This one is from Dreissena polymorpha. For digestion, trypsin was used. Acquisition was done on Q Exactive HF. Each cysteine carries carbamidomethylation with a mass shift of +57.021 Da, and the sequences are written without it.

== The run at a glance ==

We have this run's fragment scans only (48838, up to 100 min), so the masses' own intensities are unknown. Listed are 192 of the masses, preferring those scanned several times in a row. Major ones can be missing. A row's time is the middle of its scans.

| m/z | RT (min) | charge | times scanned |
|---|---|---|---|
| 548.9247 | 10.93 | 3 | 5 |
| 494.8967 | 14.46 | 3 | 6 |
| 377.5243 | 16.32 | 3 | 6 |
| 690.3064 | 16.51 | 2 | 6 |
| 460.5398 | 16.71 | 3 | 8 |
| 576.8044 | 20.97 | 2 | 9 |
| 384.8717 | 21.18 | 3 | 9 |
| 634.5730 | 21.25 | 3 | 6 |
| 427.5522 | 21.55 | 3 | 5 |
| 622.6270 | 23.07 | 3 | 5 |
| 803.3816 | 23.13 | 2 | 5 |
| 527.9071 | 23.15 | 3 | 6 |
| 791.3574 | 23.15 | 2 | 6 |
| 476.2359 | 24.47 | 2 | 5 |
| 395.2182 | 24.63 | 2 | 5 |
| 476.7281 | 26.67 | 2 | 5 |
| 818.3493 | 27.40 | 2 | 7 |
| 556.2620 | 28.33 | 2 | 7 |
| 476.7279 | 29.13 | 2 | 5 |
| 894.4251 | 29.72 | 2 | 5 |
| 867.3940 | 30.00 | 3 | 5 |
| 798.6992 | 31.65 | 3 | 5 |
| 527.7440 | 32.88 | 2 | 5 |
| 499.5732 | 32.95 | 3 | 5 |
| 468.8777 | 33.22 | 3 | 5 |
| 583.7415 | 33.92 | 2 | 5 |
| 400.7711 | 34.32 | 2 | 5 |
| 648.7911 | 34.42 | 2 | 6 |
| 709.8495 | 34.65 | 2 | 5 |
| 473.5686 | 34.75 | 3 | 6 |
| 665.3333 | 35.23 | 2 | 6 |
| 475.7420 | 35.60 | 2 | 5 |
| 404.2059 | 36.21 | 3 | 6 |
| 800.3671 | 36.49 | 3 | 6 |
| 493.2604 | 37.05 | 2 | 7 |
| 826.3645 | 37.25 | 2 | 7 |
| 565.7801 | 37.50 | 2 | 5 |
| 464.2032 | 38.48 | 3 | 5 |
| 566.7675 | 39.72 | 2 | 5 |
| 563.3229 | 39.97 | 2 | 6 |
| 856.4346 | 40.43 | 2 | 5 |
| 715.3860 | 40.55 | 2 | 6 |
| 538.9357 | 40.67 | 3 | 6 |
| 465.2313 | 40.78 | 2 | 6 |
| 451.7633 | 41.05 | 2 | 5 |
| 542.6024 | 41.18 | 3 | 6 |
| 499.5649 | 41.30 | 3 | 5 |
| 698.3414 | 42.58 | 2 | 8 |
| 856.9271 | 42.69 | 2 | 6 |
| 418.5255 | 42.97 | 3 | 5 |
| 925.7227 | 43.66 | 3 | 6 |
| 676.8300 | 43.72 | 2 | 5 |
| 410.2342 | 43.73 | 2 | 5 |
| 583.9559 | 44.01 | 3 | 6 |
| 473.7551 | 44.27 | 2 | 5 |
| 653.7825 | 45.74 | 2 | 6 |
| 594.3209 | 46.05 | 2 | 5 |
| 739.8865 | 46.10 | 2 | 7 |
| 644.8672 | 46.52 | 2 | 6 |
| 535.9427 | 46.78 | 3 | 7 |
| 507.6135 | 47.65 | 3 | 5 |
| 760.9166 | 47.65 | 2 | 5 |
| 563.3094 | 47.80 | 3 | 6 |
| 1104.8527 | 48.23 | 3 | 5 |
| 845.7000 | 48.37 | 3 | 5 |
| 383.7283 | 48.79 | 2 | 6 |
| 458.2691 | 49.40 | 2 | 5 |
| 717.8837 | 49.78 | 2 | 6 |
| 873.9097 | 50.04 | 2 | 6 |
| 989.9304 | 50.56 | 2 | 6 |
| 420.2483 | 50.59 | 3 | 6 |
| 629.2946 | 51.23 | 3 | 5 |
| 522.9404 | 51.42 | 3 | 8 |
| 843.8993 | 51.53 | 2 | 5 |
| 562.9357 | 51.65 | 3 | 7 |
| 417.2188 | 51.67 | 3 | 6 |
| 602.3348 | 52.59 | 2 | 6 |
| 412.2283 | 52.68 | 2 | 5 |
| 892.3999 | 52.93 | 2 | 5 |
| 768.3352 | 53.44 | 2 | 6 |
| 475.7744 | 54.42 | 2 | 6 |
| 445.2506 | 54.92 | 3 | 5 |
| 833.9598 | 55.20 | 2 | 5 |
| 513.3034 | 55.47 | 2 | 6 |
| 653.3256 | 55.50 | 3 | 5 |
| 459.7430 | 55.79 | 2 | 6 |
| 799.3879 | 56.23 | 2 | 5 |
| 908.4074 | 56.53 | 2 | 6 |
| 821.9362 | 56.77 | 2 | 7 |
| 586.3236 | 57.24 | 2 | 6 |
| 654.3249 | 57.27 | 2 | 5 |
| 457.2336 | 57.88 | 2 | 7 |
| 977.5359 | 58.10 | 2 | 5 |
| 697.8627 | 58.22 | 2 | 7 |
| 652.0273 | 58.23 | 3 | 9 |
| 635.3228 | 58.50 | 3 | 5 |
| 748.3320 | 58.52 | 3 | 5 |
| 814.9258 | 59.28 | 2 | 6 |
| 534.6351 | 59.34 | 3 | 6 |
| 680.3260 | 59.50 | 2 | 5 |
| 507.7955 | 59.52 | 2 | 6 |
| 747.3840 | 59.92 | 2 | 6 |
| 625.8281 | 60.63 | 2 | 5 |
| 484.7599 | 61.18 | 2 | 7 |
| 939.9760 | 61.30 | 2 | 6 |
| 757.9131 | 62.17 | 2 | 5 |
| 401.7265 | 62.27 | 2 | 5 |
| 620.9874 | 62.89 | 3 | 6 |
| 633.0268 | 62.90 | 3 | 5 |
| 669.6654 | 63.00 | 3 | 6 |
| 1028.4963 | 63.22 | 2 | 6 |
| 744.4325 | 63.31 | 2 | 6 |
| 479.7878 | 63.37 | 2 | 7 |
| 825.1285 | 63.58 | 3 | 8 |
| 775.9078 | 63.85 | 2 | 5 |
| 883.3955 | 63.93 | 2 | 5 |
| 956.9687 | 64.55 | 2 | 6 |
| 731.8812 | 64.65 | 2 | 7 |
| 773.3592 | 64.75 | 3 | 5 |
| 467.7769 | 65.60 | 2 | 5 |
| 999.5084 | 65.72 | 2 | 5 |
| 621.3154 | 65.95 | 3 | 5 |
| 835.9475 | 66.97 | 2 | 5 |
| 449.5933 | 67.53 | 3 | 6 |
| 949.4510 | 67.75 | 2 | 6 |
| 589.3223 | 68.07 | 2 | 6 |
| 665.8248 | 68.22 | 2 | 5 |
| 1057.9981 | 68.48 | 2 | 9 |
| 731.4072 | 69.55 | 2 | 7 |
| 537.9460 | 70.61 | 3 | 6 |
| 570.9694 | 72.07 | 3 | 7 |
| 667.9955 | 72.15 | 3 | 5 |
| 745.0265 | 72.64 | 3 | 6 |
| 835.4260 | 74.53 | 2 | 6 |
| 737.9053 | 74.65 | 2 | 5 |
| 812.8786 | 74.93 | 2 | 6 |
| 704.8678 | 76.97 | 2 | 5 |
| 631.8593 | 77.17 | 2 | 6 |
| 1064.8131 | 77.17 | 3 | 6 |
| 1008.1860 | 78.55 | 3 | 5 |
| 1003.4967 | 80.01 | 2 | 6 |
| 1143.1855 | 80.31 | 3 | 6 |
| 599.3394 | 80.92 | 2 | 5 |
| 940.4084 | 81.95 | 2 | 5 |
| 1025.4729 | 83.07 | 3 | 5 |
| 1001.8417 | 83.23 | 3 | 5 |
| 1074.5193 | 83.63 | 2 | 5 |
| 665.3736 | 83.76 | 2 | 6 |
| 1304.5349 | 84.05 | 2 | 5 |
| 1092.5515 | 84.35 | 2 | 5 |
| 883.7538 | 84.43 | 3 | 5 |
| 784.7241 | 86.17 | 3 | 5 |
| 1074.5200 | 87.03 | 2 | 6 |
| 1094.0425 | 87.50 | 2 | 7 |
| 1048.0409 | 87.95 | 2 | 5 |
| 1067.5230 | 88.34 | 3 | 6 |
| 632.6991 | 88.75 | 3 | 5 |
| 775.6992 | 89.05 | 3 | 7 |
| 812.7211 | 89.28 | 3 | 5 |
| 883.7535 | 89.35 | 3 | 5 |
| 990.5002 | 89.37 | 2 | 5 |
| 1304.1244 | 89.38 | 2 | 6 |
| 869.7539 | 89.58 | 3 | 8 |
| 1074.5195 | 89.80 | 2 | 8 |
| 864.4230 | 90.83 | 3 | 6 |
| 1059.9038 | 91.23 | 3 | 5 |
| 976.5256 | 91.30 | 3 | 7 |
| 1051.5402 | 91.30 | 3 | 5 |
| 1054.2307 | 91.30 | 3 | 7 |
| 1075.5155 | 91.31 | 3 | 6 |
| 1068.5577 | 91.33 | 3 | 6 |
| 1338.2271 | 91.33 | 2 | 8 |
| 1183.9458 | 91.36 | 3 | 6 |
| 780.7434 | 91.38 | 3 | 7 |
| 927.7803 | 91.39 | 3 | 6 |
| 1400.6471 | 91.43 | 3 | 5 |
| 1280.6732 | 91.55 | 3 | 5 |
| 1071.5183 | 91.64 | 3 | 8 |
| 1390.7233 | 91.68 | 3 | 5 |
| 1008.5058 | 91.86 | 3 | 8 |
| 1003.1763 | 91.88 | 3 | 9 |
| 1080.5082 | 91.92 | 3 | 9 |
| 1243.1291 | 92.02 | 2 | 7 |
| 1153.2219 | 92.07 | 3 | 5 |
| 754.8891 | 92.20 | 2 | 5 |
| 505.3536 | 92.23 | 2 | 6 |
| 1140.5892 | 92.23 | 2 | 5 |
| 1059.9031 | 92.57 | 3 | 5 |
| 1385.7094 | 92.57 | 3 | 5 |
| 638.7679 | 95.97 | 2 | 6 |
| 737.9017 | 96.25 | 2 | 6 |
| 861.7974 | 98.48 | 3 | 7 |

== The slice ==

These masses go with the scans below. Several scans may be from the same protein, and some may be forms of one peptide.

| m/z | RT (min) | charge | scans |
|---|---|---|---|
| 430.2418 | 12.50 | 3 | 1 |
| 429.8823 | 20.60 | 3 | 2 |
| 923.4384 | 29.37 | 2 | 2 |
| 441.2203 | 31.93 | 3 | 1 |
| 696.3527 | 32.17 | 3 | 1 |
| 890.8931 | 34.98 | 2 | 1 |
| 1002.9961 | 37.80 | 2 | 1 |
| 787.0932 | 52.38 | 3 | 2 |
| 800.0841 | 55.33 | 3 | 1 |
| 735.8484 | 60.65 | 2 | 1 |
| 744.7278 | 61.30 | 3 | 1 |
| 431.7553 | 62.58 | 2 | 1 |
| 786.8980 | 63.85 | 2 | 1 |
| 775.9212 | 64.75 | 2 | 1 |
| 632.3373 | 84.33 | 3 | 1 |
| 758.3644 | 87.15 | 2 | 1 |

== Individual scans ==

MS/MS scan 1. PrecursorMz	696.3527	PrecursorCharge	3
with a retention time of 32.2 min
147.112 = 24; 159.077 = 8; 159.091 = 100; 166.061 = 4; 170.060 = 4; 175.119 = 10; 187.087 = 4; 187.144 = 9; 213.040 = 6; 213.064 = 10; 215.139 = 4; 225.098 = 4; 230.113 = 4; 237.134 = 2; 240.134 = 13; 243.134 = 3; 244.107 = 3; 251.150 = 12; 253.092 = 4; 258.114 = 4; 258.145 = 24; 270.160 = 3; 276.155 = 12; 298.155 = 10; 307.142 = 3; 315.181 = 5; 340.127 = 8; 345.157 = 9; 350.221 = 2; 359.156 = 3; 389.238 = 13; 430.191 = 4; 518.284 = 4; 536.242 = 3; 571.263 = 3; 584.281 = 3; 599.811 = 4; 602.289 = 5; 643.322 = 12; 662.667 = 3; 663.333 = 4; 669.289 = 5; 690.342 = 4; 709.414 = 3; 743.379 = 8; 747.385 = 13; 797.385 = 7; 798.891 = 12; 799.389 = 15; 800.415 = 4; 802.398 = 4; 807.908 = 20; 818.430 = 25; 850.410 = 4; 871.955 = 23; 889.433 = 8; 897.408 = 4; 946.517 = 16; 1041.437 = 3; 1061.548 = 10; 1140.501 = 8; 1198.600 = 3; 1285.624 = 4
Assignment: TGWKESISHDKATQELEK
Assignment confidence: 0.99
Next best: nothing close
Ion assignments: y1 at 147.112, b2 at 159.077, immonium W at 159.091, EL-CO internal at 215.139, SH internal at 225.098, TQ internal at 230.113, EL internal at 243.134, GW internal at 244.107, HD internal at 253.092, y2-H2O at 258.145, y2 at 276.155, WK internal at 315.181, SHD internal at 340.127, b3 at 345.157, TQE internal at 359.156, y3 at 389.238, ATQE internal at 430.191, y4 at 518.284, b10²⁺ at 571.263, b5-H2O at 584.281, y10²⁺ at 599.811, b5 at 602.289, y11²⁺ at 643.322, y17³⁺ at 662.667, prec-H2O³⁺ at 690.342, y13²⁺ at 743.379, y6 at 747.385, y14-H2O²⁺ at 798.891, y14-NH3²⁺ at 799.389, y7-H2O at 800.415, b7 at 802.398, y14²⁺ at 807.908, y7 at 818.430, y15²⁺ at 871.955, b8 at 889.433, y8 at 946.517, y9 at 1061.548, y10 at 1198.600, y11 at 1285.624

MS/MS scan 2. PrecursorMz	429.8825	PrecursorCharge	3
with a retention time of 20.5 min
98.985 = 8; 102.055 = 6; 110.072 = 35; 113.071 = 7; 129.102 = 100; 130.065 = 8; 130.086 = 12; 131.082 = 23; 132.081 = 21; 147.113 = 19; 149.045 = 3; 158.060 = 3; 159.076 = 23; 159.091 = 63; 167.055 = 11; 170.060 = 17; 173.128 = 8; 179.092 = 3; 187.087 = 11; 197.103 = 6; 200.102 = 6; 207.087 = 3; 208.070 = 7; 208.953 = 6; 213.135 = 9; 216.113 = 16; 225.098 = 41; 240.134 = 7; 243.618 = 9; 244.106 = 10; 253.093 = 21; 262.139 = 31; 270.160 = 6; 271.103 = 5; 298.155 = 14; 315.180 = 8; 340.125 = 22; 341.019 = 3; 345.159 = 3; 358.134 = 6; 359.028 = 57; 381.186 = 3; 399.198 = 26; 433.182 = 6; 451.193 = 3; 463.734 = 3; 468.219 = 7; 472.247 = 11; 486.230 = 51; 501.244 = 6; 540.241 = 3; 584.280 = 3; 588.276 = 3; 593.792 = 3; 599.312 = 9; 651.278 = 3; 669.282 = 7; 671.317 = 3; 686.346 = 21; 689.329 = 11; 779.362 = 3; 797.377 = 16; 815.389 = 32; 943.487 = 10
Relative to scan 1, the neutral mass is about 799.41 Da lighter. Recurring here: scan 1's b2, b3 and y1. Shifted by that mass, divided by the ion's charge: scan 1's y9 to 262.139 (y2 here), y10 to 399.198 (y3 here), y10²⁺ to 200.102 (y3²⁺ here), y11²⁺ to 243.618 (y4²⁺ here), y15²⁺ to 472.247 (y8²⁺ here).
Assignment: TGWKESISHDK
Assignment confidence: 0.99
Next best: nothing close
Ion assignments: immonium E at 102.055, immonium H at 110.072, y1-H2O at 129.102, y1-NH3 at 130.086, a2 at 131.082, y1 at 147.113, b2 at 159.076, immonium W at 159.091, SH-CO internal at 197.103, y3²⁺ at 200.102, SH-H2O internal at 207.087, GW-CO internal at 216.113, SH internal at 225.098, y4²⁺ at 243.618, GW internal at 244.106, HD internal at 253.093, y2 at 262.139, WK internal at 315.180, SHD internal at 340.125, b3 at 345.159, y3-H2O at 381.186, y3 at 399.198, y8-NH3²⁺ at 463.734, y4-H2O at 468.219, y8²⁺ at 472.247, y4 at 486.230, GWKE internal at 501.244, b5-H2O at 584.280, y10²⁺ at 593.792, y5 at 599.312, b6-H2O at 671.317, y6 at 686.346, b6 at 689.329, y7-H2O at 797.377, y7 at 815.389, y8 at 943.487

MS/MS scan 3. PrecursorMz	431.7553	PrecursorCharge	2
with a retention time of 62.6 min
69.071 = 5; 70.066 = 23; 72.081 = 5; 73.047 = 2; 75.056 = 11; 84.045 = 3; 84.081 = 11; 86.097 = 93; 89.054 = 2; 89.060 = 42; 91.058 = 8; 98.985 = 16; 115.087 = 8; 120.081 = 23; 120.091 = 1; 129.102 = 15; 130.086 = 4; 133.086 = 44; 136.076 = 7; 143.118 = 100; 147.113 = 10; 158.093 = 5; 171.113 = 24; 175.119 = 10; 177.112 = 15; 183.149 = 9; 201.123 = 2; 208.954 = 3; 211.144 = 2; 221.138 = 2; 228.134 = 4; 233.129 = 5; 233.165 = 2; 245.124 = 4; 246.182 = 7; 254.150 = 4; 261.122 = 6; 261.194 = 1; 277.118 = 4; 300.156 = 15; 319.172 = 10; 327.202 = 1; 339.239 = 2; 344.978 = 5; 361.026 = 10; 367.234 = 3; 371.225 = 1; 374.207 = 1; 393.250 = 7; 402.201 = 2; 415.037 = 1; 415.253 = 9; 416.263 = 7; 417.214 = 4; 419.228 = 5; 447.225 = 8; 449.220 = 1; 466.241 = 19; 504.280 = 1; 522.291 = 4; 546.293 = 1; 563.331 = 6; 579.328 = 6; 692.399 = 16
Assignment: GIGLEFVK
Assignment confidence: 0.98
Next best: nothing close
Ion assignments: immonium V at 72.081, immonium E-H2O at 84.045, immonium K-NH3 at 84.081, immonium L/I at 86.097, immonium F at 120.081, y1-H2O at 129.102, y1-NH3 at 130.086, a2 at 143.118, y1 at 147.113, b2 at 171.113, b3 at 228.134, y2 at 246.182, EF internal at 277.118, y3 at 393.250, y4-H2O at 504.280, y4 at 522.291, y6 at 692.399
Probable second peptide in the scan: ADLFAGIR [z=2] - y1 at 175.119, b3 at 300.156, y4 at 416.263, b4 at 447.225, y5 at 563.331

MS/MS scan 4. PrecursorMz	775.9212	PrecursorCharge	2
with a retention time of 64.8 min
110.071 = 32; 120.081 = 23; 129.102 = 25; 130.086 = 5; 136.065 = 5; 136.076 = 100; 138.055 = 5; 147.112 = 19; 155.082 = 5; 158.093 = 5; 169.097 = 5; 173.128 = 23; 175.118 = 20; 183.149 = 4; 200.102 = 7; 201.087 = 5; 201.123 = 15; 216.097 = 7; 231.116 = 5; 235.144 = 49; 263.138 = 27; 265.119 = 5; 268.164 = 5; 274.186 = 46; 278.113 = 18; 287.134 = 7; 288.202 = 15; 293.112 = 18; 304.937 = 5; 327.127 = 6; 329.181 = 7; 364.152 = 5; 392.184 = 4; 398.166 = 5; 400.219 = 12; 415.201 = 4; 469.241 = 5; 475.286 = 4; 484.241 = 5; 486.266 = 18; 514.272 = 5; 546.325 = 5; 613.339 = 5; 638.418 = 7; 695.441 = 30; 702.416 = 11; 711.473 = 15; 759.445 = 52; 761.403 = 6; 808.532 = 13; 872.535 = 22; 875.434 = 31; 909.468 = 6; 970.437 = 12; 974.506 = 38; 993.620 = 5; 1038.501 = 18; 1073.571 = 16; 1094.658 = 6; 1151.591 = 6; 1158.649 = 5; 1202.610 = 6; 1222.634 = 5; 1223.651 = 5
Assignment: VYETNAIGPLM(ox)VVK at M+1
Assignment confidence: 0.80
Next best: nothing close
Ion assignments: y1-H2O at 129.102, y1-NH3 at 130.086, immonium Y at 136.076, y1 at 147.112, a2 at 235.144, b2 at 263.138, IGP internal at 268.164, TNA internal at 287.134, b3 at 392.184, TNAI internal at 400.219, GPLM(ox) internal at 415.201, y6-CH4SO at 638.418, y7-CH4SO at 695.441, y6 at 702.416, y7 at 759.445, y8-CH4SO at 808.532, y8 at 872.535, y11-CH4SO at 1094.658, y11 at 1158.649

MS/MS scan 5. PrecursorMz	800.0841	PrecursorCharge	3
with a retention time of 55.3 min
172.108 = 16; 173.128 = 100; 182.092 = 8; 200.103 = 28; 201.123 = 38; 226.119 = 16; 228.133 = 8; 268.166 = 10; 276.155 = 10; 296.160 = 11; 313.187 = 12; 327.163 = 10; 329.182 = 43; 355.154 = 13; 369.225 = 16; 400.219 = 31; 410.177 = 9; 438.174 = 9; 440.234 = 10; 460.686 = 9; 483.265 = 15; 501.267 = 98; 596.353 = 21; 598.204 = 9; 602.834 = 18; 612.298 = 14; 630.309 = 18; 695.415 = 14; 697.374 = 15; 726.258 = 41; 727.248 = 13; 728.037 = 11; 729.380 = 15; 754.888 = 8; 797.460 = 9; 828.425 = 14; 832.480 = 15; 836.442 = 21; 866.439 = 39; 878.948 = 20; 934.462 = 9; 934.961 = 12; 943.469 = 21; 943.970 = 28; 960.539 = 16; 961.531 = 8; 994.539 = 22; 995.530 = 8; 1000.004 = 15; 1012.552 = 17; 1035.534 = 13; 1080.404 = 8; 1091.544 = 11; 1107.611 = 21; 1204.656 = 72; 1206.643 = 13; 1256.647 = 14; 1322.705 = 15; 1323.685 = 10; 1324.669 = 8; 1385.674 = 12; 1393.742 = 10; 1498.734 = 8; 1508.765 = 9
Assignment: TVQAIETFDASQLKHVEPQEK
Assignment confidence: 0.99
Next best: nothing close
Ion assignments: QA-CO internal at 172.108, a2 at 173.128, QA internal at 200.103, b2 at 201.123, PQ internal at 226.119, VQ internal at 228.133, y2 at 276.155, QAI internal at 313.187, b3 at 329.182, b4 at 400.219, y4 at 501.267, y5-H2O at 612.298, y5 at 630.309, y12²⁺ at 697.374, y6 at 729.380, y13²⁺ at 754.888, y14²⁺ at 828.425, y7 at 866.439, y15²⁺ at 878.948, y16-H2O²⁺ at 934.462, y16-NH3²⁺ at 934.961, y16²⁺ at 943.469, y16²⁺ isotope at 943.970, y8 at 994.539, y17²⁺ at 1000.004, y18²⁺ at 1035.534, y9 at 1107.611, y11 at 1322.705, y12 at 1393.742, y13 at 1508.765

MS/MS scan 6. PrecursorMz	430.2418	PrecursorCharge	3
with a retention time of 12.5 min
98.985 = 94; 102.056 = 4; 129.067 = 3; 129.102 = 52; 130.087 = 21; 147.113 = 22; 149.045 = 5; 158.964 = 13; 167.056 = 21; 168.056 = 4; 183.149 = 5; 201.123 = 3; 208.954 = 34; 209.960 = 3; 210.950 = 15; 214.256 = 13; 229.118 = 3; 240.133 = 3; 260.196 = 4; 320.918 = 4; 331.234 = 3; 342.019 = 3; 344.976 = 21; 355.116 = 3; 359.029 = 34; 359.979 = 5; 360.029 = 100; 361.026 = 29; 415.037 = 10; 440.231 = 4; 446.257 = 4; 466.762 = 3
Assignment: KVETQEKDALK
Assignment confidence: 0.90
Next best: nothing close
Ion assignments: immonium E at 102.056, y1-H2O at 129.102, y1-NH3 at 130.087, y1 at 147.113, y2 at 260.196, y3 at 331.234, y4 at 446.257, y8²⁺ at 466.762

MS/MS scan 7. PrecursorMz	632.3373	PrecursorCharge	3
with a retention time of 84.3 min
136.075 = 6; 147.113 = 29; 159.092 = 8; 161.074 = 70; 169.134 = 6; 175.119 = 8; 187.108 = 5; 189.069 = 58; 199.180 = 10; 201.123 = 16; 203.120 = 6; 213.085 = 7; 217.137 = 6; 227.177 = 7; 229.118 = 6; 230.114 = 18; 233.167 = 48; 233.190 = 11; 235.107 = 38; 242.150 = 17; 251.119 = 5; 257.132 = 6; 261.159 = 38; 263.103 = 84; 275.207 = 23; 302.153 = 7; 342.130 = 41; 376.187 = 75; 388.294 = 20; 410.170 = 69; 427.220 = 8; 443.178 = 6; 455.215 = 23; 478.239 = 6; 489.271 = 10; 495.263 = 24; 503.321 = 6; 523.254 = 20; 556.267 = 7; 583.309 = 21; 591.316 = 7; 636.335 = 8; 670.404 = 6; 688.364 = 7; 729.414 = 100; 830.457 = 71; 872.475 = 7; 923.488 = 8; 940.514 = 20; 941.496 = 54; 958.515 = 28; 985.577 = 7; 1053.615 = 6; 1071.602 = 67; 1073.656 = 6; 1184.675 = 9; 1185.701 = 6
Assignment: GMIFDFLLQTPEDLKK
Assignment confidence: 0.99
Next best: nothing close
Ion assignments: y1 at 147.113, a2 at 161.074, b2 at 189.069, LL-CO internal at 199.180, DL-CO internal at 201.123, LL internal at 227.177, DL internal at 229.118, QT internal at 230.114, IF-CO internal at 233.167, FD-CO internal at 235.107, LQ internal at 242.150, IF internal at 261.159, FD internal at 263.103, y2 at 275.207, b3 at 302.153, PED internal at 342.130, IFD internal at 376.187, y3 at 388.294, FDF internal at 410.170, TPED internal at 443.178, PEDL internal at 455.215, DFLL internal at 489.271, y4 at 503.321, IFDF internal at 523.254, PEDLK internal at 583.309, y6 at 729.414, y7 at 830.457, y8-H2O at 940.514, y8-NH3 at 941.496, y8 at 958.515, y9 at 1071.602, y10 at 1184.675

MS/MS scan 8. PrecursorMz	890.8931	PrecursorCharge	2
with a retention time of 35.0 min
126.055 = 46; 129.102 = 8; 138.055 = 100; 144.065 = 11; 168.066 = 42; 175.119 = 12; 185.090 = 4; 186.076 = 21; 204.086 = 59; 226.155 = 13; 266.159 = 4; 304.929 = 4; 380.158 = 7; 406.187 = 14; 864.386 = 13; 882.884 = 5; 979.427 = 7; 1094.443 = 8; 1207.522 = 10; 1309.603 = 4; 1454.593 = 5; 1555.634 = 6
Assignment: KPTSCIDDETLDCAR
Assignment confidence: 0.99
Next best: nothing close
Ion assignments: y1 at 175.119, b2 at 226.155, y3 at 406.187, y7 at 864.386, y8 at 979.427, y9 at 1094.443, y10 at 1207.522, y12 at 1454.593, y13 at 1555.634

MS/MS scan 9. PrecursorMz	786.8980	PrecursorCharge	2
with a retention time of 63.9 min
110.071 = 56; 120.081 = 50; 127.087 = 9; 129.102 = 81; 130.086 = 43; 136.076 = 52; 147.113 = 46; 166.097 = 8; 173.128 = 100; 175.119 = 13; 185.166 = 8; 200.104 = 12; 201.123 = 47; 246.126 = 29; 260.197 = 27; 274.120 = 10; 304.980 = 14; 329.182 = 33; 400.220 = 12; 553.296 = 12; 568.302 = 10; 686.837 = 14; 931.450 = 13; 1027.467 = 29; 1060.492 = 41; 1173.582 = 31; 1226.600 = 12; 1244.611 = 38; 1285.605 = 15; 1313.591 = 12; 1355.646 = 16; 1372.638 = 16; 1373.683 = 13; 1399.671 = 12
Against scan 5, the neutral mass is about 825.45 Da lighter. Recurring here: that scan's b2, b3 and b4.
Assignment: TVQAIETFDASQLK and a sodium ion in place of a proton (+21.982 Da), position not fixed by the fragments
Assignment confidence: 0.90
Next best: nothing close
Ion assignments: immonium F at 120.081, y1-H2O at 129.102, y1-NH3 at 130.086, y1 at 147.113, a2 at 173.128, QA internal at 200.104, b2 at 201.123, y2 at 260.197, b3 at 329.182, b4 at 400.220, y12²⁺ at 686.837, y8 at 931.450, b9 at 1027.467, y9 at 1060.492, y10 at 1173.582, y11-H2O at 1226.600, y11 at 1244.611, a12 at 1285.605, b12 at 1313.591, y12-NH3 at 1355.646

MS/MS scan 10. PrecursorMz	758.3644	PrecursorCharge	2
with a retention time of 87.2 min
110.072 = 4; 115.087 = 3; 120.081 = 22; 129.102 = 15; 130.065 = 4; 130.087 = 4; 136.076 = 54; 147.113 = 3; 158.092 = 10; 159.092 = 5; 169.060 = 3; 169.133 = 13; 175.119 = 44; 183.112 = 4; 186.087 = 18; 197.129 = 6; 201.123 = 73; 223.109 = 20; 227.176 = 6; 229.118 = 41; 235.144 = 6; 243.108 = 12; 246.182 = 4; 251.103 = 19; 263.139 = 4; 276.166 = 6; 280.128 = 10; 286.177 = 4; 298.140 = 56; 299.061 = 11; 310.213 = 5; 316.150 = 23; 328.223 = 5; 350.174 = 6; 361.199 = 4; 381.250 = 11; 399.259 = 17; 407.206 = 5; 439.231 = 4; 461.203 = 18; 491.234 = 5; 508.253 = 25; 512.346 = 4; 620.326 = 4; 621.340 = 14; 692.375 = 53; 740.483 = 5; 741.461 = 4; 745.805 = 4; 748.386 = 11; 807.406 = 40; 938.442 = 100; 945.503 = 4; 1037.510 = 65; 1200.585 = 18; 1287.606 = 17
Assignment: DLSYVMDAITMTR
Assignment confidence: 0.99
Next best: nothing close
Ion assignments: immonium Y at 136.076, y1-NH3 at 158.092, y1 at 175.119, a2 at 201.123, SY-CO internal at 223.109, b2 at 229.118, YV-CO internal at 235.144, SY internal at 251.103, YV internal at 263.139, y2 at 276.166, AIT internal at 286.177, b3-H2O at 298.140, b3 at 316.150, y3 at 407.206, b4-H2O at 461.203, y4 at 508.253, y5 at 621.340, y6 at 692.375, y7 at 807.406, y8 at 938.442, y9 at 1037.510, y11 at 1287.606

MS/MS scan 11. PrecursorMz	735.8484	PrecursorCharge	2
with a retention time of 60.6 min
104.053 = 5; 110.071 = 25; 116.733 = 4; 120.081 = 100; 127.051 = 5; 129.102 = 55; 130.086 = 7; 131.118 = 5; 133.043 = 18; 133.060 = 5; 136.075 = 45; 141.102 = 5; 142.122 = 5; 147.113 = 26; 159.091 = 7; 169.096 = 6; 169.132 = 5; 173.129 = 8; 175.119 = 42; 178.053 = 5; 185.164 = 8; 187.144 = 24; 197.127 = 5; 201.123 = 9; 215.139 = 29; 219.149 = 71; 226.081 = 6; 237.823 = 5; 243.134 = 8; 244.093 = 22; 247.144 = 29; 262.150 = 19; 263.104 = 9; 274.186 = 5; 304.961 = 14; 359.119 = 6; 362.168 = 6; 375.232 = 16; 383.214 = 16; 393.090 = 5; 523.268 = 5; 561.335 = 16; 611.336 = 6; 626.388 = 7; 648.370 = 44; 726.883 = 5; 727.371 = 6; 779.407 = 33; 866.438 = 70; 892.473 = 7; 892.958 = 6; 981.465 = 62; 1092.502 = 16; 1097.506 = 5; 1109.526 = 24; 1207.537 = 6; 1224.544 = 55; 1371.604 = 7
Assignment: VFDQDSMSSVISR
Assignment confidence: 0.99
Next best: nothing close
Ion assignments: immonium M at 104.053, immonium F at 120.081, IS-CO internal at 173.129, y1 at 175.119, IS internal at 201.123, a2 at 219.149, DQ internal at 244.093, b2 at 247.144, y2 at 262.150, FD internal at 263.104, DQD internal at 359.119, b3 at 362.168, y3 at 375.232, y5 at 561.335, y6 at 648.370, y7 at 779.407, y8 at 866.438, y9 at 981.465, y10-NH3 at 1092.502, y10 at 1109.526, y11-NH3 at 1207.537, y11 at 1224.544, y12 at 1371.604

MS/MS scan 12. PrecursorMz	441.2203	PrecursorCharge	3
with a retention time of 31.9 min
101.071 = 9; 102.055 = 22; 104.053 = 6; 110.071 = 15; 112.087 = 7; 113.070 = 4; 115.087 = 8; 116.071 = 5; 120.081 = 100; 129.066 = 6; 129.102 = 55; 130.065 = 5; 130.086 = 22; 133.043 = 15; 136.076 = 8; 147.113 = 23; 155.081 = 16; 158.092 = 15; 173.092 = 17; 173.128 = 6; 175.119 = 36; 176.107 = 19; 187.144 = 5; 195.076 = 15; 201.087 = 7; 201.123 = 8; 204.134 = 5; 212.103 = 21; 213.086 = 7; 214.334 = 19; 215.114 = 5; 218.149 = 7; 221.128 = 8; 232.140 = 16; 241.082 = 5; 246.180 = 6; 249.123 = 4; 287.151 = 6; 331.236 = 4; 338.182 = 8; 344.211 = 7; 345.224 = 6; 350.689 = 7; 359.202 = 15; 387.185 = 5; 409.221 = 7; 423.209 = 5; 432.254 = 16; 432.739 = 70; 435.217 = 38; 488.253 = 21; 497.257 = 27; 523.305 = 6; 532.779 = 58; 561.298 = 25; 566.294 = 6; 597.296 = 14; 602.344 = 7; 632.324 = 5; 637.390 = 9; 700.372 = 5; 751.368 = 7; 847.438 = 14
Assignment: QEAEFRESIGR
Assignment confidence: 0.99
Next best: nothing close
Ion assignments: a1 at 101.071, immonium E at 102.055, immonium R-NH3 at 112.087, immonium F at 120.081, y1-NH3 at 158.092, EA-CO internal at 173.092, SI-CO internal at 173.128, y1 at 175.119, EA internal at 201.087, SI internal at 201.123, y2-NH3 at 215.114, y2 at 232.140, b2-NH3 at 241.082, y3 at 345.224, y6-NH3²⁺ at 350.689, y6²⁺ at 359.202, ESIG internal at 387.185, y4 at 432.254, y7²⁺ at 432.739, prec-H2O³⁺ at 435.217, y8-H2O²⁺ at 488.253, y8²⁺ at 497.257, y9²⁺ at 532.779, y5 at 561.298, y10²⁺ at 597.296, y6-NH3 at 700.372, y7-NH3 at 847.438

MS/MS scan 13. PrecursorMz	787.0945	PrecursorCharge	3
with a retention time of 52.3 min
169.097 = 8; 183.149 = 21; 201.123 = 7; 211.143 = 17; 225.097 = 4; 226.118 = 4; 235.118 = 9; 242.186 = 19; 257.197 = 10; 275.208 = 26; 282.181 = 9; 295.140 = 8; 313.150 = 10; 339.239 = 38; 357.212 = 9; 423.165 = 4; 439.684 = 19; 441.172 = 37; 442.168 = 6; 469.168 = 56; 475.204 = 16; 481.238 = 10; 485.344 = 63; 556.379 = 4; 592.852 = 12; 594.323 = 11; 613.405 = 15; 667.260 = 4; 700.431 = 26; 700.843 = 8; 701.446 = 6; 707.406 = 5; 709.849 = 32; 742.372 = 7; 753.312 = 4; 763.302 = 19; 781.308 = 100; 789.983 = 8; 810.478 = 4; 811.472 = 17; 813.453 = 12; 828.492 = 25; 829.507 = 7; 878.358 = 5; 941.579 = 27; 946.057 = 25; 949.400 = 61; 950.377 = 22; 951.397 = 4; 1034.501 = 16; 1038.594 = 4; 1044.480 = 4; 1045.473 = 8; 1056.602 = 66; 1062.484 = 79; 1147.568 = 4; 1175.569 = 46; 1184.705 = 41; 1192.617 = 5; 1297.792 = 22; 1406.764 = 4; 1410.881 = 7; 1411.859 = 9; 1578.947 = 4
Assignment: (ac)-SSDHPTNPALLKDIQSGAPLKK
Assignment confidence: 0.99
Next best: nothing close
Ion assignments: PA internal at 169.097, PL-CO internal at 183.149, PL internal at 211.143, GAP internal at 226.118, HP internal at 235.118, LK internal at 242.186, y2-H2O at 257.197, y2 at 275.208, PAL internal at 282.181, PTN-H2O internal at 295.140, PTN internal at 313.150, PLK internal at 339.239, LKD internal at 357.212, b8²⁺ at 439.684, a4 at 441.172, b4 at 469.168, b9²⁺ at 475.204, PTNPA internal at 481.238, y4 at 485.344, y5 at 556.379, y11²⁺ at 592.852, PTNPAL internal at 594.323, y6 at 613.405, b6 at 667.260, y7 at 700.431, b13-H2O²⁺ at 700.843, b13²⁺ at 709.849, a7 at 753.312, b7-H2O at 763.302, b7 at 781.308, y15²⁺ at 789.983, y8-H2O at 810.478, y8-NH3 at 811.472, y8 at 828.492, b8 at 878.358, y9 at 941.579, y18²⁺ at 946.057, b9 at 949.400, y10-H2O at 1038.594, b10-H2O at 1044.480, y10 at 1056.602, b10 at 1062.484, a11 at 1147.568, b11 at 1175.569, y11 at 1184.705, y12 at 1297.792, y13 at 1410.881, y15 at 1578.947

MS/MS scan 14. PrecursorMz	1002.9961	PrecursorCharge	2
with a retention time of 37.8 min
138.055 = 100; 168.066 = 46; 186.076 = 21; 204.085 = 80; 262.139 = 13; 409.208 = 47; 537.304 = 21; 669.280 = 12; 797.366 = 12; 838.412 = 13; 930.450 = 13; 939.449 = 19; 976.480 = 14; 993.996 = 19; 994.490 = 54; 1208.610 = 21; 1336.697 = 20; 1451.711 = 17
Assignment: ESISHDKATQELEKFDK
Assignment confidence: 0.90
Next best: nothing close
Ion assignments: y2 at 262.139, y3 at 409.208, y4 at 537.304, b6 at 669.280, b7 at 797.366, y14²⁺ at 838.412, prec-H2O²⁺ at 993.996, prec-NH3²⁺ at 994.490, y10 at 1208.610, y11 at 1336.697, y12 at 1451.711

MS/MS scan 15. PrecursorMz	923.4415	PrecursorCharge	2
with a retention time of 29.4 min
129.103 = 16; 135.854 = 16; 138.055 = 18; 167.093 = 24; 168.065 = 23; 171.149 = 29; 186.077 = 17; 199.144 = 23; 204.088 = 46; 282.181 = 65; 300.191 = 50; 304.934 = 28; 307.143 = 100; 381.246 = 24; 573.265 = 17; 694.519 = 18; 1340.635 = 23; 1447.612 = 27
Assignment: unidentified

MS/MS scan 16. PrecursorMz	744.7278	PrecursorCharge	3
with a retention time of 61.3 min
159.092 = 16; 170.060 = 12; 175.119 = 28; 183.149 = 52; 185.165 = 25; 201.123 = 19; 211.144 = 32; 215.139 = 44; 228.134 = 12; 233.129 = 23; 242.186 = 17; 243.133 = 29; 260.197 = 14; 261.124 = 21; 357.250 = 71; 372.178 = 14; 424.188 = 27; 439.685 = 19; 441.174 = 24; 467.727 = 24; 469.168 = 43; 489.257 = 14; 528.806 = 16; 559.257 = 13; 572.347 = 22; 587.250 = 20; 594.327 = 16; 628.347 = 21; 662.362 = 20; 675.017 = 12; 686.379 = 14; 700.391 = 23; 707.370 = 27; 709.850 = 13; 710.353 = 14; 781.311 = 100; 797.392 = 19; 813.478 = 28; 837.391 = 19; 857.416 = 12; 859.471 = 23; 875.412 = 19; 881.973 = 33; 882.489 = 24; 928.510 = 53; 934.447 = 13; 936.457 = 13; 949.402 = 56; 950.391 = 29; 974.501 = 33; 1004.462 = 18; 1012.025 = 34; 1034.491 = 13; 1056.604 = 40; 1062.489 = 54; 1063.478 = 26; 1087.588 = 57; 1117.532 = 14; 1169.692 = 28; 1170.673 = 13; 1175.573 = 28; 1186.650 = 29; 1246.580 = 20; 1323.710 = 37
Assignment: no reliable match

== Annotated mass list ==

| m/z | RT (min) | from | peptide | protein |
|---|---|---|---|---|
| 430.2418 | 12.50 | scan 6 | KVETQEKDALK | Thymosin beta (A0A9D4KH13) |
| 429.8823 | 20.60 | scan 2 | TGWKESISHDK | Thymosin beta (A0A9D4KH13) |
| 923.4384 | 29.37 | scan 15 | unlabelled | - |
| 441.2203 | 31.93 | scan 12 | QEAEFRESIGR | Thymosin beta (A0A9D4KH13) |
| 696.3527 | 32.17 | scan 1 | TGWKESISHDKATQELEK | Thymosin beta (A0A9D4KH13) |
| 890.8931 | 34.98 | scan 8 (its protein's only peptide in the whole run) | KPTSCIDDETLDCAR | C1q domain-containing protein (A0A9D3Z4C8) (rests on one peptide) |
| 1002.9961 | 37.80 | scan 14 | ESISHDKATQELEKFDK | Thymosin beta (A0A9D4KH13) |
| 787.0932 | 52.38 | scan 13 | (ac)-SSDHPTNPALLKDIQSGAPLKK | Thymosin beta (A0A9D4KH13) |
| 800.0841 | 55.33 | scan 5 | TVQAIETFDASQLKHVEPQEK | Thymosin beta (A0A9D4KH13) |
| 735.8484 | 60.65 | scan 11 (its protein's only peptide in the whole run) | VFDQDSMSSVISR | Secernin-2 (A0A9D4HJ25) (rests on one peptide) |
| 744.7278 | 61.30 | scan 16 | unlabelled | - |
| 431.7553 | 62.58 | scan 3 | GIGLEFVK | C-factor (A0A9D4MRM7) |
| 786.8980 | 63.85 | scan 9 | TVQAIETFDASQLK and a sodium ion in place of a proton (+21.982 Da), position not fixed by the fragments | Thymosin beta (A0A9D4KH13) |
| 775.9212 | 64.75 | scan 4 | VYETNAIGPLM(ox)VVK at M+1 (uncertain) | C-factor (A0A9D4MRM7), if the peptide is right |
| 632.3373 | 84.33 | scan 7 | GMIFDFLLQTPEDLKK | Uroporphyrinogen decarboxylase (A0A9D4BB84) |
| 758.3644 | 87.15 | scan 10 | DLSYVMDAITMTR | Uroporphyrinogen decarboxylase (A0A9D4BB84) |

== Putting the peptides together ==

- Scans 1, 2, 5, 6, 9, 12, 13 and 14: 8 peptides of Thymosin beta (DPMN_113171, A0A9D4KH13). These scans cover residues 2-23, 43-84, 109-119 and 127-137 of its 182 residues.
- Scans 7 and 10: 2 peptides of Uroporphyrinogen decarboxylase (DPMN_083574, A0A9D4BB84). These scans cover residues 139-154 and 164-176 of its 402 residues.